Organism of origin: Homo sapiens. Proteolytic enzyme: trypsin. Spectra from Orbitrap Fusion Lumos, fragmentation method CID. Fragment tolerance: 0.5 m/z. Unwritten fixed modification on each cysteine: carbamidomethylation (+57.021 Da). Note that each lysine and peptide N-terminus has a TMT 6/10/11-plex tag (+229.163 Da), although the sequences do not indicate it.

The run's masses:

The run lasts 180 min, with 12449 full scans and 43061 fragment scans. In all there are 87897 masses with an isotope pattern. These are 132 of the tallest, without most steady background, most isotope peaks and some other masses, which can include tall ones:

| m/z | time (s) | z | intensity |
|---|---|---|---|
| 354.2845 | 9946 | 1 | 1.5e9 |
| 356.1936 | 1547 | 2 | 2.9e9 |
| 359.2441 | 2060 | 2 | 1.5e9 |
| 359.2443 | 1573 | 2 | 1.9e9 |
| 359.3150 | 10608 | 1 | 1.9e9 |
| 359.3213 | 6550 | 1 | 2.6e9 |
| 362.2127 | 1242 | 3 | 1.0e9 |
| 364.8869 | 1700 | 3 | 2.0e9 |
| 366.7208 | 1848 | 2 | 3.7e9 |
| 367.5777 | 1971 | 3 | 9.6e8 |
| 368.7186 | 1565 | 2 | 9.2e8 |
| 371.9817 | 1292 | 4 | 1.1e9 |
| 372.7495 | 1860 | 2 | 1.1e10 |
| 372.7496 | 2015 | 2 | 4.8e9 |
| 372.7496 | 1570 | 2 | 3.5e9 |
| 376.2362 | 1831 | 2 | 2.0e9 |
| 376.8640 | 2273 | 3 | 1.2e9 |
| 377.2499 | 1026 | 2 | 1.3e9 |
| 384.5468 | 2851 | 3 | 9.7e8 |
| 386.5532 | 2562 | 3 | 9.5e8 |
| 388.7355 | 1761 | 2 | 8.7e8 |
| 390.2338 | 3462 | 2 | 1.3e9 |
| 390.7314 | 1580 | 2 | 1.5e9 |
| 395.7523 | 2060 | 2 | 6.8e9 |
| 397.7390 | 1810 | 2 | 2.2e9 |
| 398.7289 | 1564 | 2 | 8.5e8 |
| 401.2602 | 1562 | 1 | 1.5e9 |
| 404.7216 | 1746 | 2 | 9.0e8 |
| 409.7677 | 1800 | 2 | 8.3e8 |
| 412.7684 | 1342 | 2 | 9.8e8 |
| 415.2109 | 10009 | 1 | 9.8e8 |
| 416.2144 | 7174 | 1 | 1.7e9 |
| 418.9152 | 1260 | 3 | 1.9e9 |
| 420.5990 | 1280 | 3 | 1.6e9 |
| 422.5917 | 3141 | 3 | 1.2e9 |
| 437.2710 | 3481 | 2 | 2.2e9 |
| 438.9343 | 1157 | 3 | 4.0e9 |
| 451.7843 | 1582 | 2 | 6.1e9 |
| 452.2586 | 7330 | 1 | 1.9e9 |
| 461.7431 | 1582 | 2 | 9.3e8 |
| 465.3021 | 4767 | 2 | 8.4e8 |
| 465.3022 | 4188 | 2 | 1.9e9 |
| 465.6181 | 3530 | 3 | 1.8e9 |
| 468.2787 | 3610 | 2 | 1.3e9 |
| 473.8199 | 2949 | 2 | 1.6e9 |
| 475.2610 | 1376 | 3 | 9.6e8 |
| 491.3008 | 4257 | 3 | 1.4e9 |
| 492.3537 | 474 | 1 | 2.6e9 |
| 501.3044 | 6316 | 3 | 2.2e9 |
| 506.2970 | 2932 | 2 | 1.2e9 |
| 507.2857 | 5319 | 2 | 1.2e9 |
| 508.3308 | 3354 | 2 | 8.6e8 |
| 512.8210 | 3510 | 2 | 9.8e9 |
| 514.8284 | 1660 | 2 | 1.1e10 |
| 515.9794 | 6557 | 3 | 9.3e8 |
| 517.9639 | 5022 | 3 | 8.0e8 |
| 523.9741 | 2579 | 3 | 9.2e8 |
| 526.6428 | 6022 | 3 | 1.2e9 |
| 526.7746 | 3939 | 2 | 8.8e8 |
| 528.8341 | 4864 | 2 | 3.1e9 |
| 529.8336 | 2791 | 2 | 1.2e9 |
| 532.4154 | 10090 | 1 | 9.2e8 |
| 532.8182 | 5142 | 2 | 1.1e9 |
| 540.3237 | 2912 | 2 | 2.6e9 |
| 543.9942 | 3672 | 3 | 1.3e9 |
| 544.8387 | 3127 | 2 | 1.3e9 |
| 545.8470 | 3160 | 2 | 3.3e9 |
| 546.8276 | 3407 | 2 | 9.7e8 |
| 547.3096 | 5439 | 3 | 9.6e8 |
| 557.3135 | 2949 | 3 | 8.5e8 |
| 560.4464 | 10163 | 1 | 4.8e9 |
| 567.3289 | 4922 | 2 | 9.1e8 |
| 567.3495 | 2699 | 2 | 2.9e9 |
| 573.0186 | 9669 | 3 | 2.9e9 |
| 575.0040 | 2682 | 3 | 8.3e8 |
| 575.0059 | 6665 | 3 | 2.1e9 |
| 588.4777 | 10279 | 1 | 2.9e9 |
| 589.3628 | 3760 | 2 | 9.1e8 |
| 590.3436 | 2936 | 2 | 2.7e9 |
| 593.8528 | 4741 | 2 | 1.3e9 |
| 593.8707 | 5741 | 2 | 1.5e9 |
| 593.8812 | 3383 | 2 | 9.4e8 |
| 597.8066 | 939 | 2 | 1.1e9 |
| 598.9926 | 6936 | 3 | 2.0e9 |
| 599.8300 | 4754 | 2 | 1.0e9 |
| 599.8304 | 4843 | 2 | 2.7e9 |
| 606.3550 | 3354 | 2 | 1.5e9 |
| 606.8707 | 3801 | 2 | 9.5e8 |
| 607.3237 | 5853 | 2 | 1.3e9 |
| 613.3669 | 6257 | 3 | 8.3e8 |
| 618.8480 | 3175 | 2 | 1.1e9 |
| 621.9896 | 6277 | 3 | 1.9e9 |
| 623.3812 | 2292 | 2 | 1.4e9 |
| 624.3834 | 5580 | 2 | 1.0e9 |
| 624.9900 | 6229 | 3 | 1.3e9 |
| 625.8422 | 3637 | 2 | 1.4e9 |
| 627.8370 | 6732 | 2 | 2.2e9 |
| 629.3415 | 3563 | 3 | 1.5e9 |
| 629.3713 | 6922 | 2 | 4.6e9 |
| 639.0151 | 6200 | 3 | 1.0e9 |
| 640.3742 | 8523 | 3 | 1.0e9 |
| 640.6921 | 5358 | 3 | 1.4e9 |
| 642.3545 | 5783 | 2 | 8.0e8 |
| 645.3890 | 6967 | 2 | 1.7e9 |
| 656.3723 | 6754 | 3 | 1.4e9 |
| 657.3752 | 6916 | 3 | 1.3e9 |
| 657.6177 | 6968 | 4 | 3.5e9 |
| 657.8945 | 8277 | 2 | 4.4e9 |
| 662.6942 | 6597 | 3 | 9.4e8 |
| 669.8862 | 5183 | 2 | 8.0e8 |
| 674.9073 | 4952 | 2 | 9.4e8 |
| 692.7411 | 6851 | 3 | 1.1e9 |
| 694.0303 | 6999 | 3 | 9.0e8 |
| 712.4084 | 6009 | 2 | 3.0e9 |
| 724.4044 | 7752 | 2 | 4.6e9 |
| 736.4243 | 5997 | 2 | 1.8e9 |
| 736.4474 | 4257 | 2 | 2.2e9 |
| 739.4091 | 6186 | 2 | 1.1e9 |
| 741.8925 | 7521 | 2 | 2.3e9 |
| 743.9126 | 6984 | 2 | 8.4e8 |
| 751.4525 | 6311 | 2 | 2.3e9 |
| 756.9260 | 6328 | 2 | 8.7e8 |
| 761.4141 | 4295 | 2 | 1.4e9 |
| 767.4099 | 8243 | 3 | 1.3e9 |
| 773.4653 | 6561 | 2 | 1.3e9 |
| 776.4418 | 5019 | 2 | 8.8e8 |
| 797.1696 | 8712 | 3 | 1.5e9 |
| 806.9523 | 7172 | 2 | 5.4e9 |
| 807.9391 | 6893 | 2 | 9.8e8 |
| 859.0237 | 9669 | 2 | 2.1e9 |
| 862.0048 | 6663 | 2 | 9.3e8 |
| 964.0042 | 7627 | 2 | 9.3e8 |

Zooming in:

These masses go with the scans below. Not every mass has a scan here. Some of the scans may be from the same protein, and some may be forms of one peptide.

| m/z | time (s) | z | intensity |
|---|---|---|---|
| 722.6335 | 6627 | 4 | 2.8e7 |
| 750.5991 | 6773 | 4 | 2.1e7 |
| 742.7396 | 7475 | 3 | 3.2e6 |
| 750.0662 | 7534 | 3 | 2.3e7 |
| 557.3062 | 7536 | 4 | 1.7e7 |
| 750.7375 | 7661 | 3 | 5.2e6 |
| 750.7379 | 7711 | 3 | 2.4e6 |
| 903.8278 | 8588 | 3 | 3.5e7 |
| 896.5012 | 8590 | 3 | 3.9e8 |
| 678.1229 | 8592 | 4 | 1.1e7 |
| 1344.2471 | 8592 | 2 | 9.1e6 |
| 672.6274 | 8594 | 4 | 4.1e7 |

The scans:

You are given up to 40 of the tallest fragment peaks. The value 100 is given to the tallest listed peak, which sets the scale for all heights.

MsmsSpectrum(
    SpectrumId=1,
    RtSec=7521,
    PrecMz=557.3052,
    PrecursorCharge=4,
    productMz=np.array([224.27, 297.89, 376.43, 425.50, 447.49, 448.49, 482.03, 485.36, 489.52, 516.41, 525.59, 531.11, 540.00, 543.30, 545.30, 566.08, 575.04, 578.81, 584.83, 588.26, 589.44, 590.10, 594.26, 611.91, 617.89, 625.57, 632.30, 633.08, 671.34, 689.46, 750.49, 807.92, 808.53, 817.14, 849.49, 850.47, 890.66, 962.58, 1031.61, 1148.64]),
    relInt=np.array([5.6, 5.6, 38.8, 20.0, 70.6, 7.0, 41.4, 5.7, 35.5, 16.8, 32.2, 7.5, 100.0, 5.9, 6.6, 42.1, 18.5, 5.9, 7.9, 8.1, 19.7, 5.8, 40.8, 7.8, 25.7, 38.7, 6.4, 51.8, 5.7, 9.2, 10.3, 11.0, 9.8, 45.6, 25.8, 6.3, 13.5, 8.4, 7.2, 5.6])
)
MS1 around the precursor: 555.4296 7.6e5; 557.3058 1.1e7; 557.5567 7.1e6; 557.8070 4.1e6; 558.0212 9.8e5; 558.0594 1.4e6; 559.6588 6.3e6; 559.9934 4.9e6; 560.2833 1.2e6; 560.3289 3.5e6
Annotated peaks:
y1: 376.43
y2: 447.49
y2^2: 224.27
y3: 594.26
y3^2: 297.89
y7^2: 489.52
y8^2: 540.00
y9^2: 589.44
y10^2: 633.08
y11^2: 689.46
b4: 750.49
b5: 849.49
b5^2: 425.50
b6: 962.58
b6^2: 482.03
b7^2: 525.59
b8: 1148.64
b8^2: 575.04
b9^2: 625.57
b13^2: 817.14
b14^2: 890.66
b7-18: 1031.61
b8-18^2: 566.08
b13-18^2: 807.92
y2 M+1: 448.49
b5 M+1: 850.47
Match: VYEEVLSVTPNDGFAK
Confidence: high
Source protein: Aspartyl/asparaginyl beta-hydroxylase (ASPH, Q12797)

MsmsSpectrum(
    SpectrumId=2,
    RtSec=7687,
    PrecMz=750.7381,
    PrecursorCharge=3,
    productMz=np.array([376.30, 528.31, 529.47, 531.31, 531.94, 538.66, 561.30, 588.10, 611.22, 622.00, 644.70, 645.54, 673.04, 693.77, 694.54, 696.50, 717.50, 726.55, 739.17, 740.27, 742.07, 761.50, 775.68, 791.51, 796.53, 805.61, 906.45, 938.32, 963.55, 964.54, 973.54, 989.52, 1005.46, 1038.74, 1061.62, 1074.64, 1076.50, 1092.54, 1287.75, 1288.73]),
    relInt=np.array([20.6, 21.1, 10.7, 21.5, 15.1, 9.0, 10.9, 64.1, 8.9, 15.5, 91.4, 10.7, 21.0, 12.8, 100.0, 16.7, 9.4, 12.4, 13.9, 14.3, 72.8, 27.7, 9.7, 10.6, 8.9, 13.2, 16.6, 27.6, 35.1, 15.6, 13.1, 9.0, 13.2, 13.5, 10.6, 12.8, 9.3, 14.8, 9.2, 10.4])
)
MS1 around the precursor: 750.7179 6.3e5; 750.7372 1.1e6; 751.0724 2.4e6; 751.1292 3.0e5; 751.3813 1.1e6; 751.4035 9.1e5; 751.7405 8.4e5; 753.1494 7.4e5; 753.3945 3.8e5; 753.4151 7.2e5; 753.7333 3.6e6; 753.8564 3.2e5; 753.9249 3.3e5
Annotated peaks:
y1: 376.30
y3: 561.30
y5: 791.51
y6: 906.45
y7: 963.55
y8: 1076.50
y8^2: 538.66
b8: 1061.62
b8^2: 531.31
b9^2: 588.10
b10: 1287.75
b10^2: 644.70
b11^2: 673.04
b16^2: 938.32
y7 M+1: 964.54
Match: NDLGVGYLLIGDN(deam)DNAK
Confidence: fairly high
Close rivals: NDLGVGYLLIGDNDN(deam)AK, very low
The peaks do not settle the modification site.
Source protein: Aspartyl/asparaginyl beta-hydroxylase (ASPH, Q12797)

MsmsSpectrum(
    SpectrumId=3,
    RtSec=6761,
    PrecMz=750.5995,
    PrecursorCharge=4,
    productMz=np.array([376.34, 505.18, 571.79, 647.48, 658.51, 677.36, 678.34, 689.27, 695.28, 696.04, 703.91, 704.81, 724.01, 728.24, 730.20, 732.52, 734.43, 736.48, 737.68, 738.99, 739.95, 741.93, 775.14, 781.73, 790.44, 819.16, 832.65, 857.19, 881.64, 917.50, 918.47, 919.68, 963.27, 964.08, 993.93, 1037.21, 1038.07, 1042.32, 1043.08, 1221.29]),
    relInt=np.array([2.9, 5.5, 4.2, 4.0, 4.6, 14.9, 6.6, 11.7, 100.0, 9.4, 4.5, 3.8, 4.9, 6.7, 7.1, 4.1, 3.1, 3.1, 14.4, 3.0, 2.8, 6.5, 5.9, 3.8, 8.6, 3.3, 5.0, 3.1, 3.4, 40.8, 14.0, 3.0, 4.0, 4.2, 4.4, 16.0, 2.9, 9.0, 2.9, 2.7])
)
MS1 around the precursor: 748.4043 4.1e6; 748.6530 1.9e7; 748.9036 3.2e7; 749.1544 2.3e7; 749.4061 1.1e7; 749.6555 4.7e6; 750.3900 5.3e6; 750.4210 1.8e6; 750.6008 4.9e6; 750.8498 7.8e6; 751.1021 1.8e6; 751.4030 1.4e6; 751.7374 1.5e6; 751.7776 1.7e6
Annotated peaks:
y4: 505.18
y6: 677.36
y7: 790.44
y14^2: 857.19
y18^2: 1042.32
y18^3: 695.28
b4: 658.51
b7: 917.50
b17^2: 1037.21
b18^3: 737.68
y6 M+1: 678.34
b7 M+1: 918.47
Match: EGIESGDPGTDDGRFYFHLGDAMQR
Confidence: fairly high
Source protein: Aspartyl/asparaginyl beta-hydroxylase (ASPH, Q12797)

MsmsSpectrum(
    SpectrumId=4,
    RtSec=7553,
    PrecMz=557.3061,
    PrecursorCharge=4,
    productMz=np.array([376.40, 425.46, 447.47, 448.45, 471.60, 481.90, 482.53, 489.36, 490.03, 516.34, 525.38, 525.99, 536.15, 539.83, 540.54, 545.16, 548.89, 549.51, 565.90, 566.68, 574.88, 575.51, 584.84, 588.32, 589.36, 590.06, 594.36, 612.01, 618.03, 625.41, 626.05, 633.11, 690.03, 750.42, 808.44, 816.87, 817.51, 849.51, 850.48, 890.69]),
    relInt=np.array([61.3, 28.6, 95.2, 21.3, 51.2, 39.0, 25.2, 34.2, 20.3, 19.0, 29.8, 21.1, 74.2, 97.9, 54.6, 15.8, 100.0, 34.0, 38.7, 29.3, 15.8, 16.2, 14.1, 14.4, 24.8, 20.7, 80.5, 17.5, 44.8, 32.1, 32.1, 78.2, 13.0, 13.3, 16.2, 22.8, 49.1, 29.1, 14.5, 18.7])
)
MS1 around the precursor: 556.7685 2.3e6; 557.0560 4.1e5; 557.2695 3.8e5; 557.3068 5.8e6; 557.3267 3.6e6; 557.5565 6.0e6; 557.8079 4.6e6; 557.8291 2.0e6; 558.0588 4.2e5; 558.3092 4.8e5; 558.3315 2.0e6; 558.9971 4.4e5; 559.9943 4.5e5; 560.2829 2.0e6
The same precursor as scan 1. The peaks in common include that scan's b14^2, y1, y2, y3, y7^2, y8^2, y9^2 and y10^2.
Annotated peaks:
y1: 376.40
y2: 447.47
y3: 594.36
y7^2: 489.36
y8^2: 539.83
y9^2: 589.36
y10^2: 633.11
b4: 750.42
b5: 849.51
b8^2: 574.88
b9^2: 625.41
b13^2: 816.87
b14^2: 890.69
b8-18^2: 565.90
y2 M+1: 448.45
b5 M+1: 850.48
Match: VYEEVLSVTPNDGFAK
Confidence: high
Source protein: Aspartyl/asparaginyl beta-hydroxylase (ASPH, Q12797)

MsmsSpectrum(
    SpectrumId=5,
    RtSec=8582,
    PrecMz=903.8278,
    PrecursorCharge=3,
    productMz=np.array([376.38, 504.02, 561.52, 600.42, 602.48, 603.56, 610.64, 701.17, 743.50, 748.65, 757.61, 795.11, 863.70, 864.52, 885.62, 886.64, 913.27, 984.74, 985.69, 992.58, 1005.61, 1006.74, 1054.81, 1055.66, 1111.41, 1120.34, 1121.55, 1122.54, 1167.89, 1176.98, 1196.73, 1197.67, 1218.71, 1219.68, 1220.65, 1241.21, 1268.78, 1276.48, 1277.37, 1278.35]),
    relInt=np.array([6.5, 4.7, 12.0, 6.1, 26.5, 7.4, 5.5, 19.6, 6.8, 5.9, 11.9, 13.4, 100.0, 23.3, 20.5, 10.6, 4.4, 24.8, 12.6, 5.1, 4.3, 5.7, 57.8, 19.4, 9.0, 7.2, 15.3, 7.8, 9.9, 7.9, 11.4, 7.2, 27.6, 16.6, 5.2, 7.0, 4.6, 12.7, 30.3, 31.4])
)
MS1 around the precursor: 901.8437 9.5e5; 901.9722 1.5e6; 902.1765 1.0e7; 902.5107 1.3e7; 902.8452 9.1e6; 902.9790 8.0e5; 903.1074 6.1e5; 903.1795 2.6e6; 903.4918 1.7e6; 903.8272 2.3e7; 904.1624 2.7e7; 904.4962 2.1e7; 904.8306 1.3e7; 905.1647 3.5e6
Annotated peaks:
y1: 376.38
y3: 602.48
y6: 885.62
y7: 984.74
y9: 1218.71
y18^2: 1120.34
y19^2: 1176.98
b4: 600.42
b7: 992.58
b8: 1121.55
b14^2: 863.70
b15^2: 913.27
b18^2: 1054.81
y11-18^2: 701.17
y8^2 or b8^2: 561.52
y13^2 or b13^2: 795.11
b19^2 or y18-18^2: 1111.41
b20^2 or y19-18^2: 1167.89
y3 M+1: 603.56
y6 M+1: 886.64
y7 M+1: 985.69
b8 M+1: 1122.54
y9 M+1: 1219.68
Match: GAIETYQEVASLPDVPADLLK and a sodium ion in place of a proton (+21.982 Da), position not fixed by the fragments
Confidence: fairly high
Source protein: Aspartyl/asparaginyl beta-hydroxylase (ASPH, Q12797)

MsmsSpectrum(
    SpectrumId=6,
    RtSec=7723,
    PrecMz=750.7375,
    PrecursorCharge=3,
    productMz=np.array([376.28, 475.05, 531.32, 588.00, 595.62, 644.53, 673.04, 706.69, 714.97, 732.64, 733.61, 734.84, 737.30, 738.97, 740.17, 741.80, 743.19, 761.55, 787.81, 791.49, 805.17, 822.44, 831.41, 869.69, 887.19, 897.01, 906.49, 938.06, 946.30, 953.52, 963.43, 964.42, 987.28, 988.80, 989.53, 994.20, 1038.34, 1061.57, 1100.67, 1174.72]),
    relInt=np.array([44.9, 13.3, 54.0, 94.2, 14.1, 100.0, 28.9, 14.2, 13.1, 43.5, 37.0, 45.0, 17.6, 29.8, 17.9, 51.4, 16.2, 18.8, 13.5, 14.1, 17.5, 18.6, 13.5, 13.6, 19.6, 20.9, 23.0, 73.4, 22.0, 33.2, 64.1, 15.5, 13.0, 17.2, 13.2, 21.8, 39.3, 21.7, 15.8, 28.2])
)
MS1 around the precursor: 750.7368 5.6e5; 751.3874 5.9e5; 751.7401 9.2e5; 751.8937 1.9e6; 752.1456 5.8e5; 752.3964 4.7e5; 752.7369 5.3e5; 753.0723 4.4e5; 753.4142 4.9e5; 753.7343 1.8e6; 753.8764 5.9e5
Same precursor as scan 2. Shared peaks include that scan's b9^2, b10^2, b11^2, b16^2, y1, y5, y6 and y7.
Annotated peaks:
y1: 376.28
y5: 791.49
y6: 906.49
y7: 963.43
y9^2: 595.62
b8: 1061.57
b8^2: 531.32
b9: 1174.72
b9^2: 588.00
b10^2: 644.53
b11^2: 673.04
b13^2: 787.81
b16^2: 938.06
y7 M+1: 964.42
Match: NDLGVGYLLIGDN(deam)DNAK
Confidence: medium
Close rivals: NDLGVGYLLIGDNDN(deam)AK, very low
The peaks do not settle the modification site.
Source protein: Aspartyl/asparaginyl beta-hydroxylase (ASPH, Q12797)

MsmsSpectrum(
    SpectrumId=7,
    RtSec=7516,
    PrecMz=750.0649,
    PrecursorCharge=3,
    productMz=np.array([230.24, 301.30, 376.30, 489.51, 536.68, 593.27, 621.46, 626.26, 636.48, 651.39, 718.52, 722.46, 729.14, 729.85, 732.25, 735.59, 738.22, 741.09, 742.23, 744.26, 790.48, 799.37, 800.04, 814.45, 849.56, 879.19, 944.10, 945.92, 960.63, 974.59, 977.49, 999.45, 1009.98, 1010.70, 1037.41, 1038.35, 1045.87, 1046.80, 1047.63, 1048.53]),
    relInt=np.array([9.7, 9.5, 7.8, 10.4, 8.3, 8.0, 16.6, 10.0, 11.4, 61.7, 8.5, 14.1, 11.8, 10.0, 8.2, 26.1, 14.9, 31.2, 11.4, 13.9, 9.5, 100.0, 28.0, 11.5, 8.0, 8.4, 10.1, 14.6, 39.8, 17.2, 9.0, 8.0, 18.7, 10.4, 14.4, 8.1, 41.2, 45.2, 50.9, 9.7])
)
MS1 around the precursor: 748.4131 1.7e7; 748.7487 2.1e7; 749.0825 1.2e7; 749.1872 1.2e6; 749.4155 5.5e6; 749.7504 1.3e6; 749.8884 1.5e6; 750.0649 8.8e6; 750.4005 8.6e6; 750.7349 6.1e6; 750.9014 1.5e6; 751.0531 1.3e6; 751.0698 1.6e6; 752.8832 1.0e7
Annotated peaks:
y1: 376.30
y4: 651.39
y7: 999.45
y13^2: 814.45
y14^2: 879.19
y15^2: 960.63
b3: 621.46
b5: 849.56
b12^2: 799.37
y12-18^2: 741.09
b12-18^2: 790.48
a1: 301.30
a3: 593.27
p-18^3: 744.26
Match: VYEEVLSVTPNDGFAK, carrying a sodium ion in place of a proton (+21.982 Da) at an undetermined site
Confidence: low
Source protein: Aspartyl/asparaginyl beta-hydroxylase (ASPH, Q12797), if the peptide is right

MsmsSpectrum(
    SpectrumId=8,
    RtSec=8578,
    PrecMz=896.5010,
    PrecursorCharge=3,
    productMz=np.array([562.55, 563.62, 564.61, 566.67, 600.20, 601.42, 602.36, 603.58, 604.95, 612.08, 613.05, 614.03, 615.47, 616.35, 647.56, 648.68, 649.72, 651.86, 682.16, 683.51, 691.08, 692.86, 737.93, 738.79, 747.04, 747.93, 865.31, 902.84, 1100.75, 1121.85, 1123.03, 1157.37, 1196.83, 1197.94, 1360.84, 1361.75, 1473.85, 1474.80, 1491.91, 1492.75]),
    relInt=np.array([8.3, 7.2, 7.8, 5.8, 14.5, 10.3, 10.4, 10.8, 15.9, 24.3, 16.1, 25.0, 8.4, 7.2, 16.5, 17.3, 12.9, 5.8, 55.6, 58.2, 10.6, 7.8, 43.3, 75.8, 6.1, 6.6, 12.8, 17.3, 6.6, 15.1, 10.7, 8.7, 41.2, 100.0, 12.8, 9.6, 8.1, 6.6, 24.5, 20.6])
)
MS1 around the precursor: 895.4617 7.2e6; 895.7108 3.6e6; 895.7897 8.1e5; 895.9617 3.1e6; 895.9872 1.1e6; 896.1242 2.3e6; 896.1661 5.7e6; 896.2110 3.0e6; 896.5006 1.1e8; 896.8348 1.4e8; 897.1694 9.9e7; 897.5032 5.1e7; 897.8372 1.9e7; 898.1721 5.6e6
Relative to scan 5, this peptide measures about 21.98 Da lighter. Shared peaks include scan 5's b8 and y3. Shifted by that mass: that scan's y9 to 1196.83.
Annotated peaks:
y3: 602.36
y9: 1196.83
b8: 1121.85
b12: 1491.91
b5-18: 683.51
b11-18: 1360.84
b12-18: 1473.85
b8 M+1: 1123.03
b11-18 M+1: 1361.75
b12-18 M+1: 1474.80
b12 M+1: 1492.75
Match: GAIETYQEVASLPDVPADLLK
Confidence: low
Source protein: Aspartyl/asparaginyl beta-hydroxylase (ASPH, Q12797), if the peptide is right

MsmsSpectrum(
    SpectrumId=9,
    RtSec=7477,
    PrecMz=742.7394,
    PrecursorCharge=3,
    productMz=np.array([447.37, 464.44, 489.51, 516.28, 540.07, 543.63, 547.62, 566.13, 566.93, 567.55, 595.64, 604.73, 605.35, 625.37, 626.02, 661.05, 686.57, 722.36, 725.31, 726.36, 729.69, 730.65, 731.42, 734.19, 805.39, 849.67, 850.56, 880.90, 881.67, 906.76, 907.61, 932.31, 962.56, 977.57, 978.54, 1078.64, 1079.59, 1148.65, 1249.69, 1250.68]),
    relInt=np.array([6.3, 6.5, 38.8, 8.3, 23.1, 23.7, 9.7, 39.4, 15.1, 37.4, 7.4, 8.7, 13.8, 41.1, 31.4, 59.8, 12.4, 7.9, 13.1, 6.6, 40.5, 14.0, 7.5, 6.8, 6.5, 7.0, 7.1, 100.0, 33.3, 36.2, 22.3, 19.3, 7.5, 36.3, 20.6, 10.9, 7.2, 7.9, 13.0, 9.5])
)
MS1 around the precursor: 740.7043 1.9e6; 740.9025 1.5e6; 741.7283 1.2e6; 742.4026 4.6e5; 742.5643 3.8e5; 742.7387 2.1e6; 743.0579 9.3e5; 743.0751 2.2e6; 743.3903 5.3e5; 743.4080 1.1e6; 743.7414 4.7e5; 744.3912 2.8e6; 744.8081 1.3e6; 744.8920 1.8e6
The same neutral mass as scan 4, in a different charge state. Recurring here: that scan's b5, b9^2, y2, y7^2 and y8^2.
Annotated peaks:
y2: 447.37
y7: 977.57
y7^2: 489.51
y8: 1078.64
y8^2: 540.07
b5: 849.67
b6: 962.56
b8: 1148.65
b9: 1249.69
b9^2: 625.37
b8-18^2: 566.13
a2: 464.44
y7 M+1: 978.54
y8 M+1: 1079.59
b9 M+1: 1250.68
Match: VYEEVLSVTPNDGFAK
Confidence: fairly high
Source protein: Aspartyl/asparaginyl beta-hydroxylase (ASPH, Q12797)

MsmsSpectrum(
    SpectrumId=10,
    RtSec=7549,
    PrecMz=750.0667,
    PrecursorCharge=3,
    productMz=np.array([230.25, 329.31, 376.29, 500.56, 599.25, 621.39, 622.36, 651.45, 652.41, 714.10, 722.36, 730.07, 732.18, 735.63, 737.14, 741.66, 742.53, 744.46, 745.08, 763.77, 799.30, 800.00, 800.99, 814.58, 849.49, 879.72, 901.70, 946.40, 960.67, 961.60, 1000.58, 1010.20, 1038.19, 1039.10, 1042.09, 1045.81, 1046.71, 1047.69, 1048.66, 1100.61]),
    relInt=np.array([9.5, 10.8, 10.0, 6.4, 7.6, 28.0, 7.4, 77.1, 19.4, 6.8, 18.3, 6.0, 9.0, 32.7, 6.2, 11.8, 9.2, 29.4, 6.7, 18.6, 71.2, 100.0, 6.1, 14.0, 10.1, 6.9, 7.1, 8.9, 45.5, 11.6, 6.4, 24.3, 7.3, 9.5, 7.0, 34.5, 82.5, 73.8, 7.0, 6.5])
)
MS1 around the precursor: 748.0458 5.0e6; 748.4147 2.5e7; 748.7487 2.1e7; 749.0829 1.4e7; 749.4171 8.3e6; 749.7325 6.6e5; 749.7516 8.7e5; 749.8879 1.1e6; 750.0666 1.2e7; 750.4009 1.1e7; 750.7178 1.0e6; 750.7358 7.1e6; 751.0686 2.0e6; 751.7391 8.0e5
Annotated peaks:
y1: 376.29
y4: 651.45
y7^2: 500.56
y8: 1100.61
y13^2: 814.58
y15^2: 960.67
b1: 329.31
b3: 621.39
b5: 849.49
b12^2: 799.30
b14^2: 901.70
p-18^3: 744.46
b3 M+1: 622.36
y4 M+1: 652.41
Match: VYEEVLSVTPNDGFAK and a sodium ion in place of a proton (+21.982 Da), position not fixed by the fragments
Confidence: low
Source protein: Aspartyl/asparaginyl beta-hydroxylase (ASPH, Q12797), if the peptide is right

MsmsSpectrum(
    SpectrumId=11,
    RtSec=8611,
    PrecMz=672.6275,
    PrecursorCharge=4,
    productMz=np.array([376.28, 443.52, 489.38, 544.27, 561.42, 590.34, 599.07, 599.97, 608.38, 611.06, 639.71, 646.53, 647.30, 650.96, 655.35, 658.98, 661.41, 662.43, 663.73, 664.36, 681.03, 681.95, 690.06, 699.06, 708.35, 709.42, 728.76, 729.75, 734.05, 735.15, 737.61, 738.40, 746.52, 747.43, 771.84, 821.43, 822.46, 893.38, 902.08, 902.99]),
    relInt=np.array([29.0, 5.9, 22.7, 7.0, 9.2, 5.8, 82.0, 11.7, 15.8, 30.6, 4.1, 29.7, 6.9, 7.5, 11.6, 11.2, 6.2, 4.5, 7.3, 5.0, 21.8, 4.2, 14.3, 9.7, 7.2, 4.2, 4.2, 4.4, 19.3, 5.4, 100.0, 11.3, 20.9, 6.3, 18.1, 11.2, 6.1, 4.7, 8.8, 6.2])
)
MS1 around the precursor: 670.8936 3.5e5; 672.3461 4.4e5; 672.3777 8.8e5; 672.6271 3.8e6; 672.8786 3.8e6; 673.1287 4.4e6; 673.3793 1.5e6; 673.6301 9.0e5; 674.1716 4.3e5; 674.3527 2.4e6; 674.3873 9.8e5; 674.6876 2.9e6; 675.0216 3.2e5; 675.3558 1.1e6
Annotated peaks:
y1: 376.28
y2: 489.38
y9^2: 599.07
y10^2: 655.35
y11^2: 699.06
b8^2: 561.42
b9^2: 611.06
b12^2: 746.52
b15^2: 902.08
b11-18^2: 681.03
b12-18^2: 737.61
b10^2 or y10-18^2: 646.53
b11^2 or y11-18^2: 690.06
Match: GAIETYQEVASLPDVPADLLK
Confidence: fairly high
Source protein: Aspartyl/asparaginyl beta-hydroxylase (ASPH, Q12797)

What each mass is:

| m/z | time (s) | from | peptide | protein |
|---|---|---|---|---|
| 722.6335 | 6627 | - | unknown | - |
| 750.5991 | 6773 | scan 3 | EGIESGDPGTDDGRFYFHLGDAMQR | ASPH |
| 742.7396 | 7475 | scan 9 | VYEEVLSVTPNDGFAK | ASPH |
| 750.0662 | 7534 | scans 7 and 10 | VYEEVLSVTPNDGFAK and a sodium ion in place of a proton (+21.982 Da), position not fixed by the fragments (only a guess) | ASPH, if the peptide is right |
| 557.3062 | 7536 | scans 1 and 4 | VYEEVLSVTPNDGFAK | ASPH |
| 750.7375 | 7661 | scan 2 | NDLGVGYLLIGDN(deam)DNAK (site uncertain) | ASPH |
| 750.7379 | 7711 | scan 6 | NDLGVGYLLIGDN(deam)DNAK (site uncertain) | ASPH |
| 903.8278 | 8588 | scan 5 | GAIETYQEVASLPDVPADLLK plus a sodium ion in place of a proton (+21.982 Da), site not determined | ASPH |
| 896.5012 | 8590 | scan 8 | GAIETYQEVASLPDVPADLLK (uncertain) | ASPH, if the peptide is right |
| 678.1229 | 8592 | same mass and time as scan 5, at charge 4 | GAIETYQEVASLPDVPADLLK plus a sodium ion in place of a proton (+21.982 Da), site not determined | ASPH |
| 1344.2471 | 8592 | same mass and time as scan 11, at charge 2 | GAIETYQEVASLPDVPADLLK | ASPH |
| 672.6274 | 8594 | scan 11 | GAIETYQEVASLPDVPADLLK | ASPH |

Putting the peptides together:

- Scans 1, 2, 3, 4, 5, 6, 9 and 11: 4 peptides of Aspartyl/asparaginyl beta-hydroxylase (ASPH, Q12797). These scans cover residues 400-420, 458-474, 476-491 and 513-537 of its 758 residues. Scans 7, 8 and 10 may belong here too.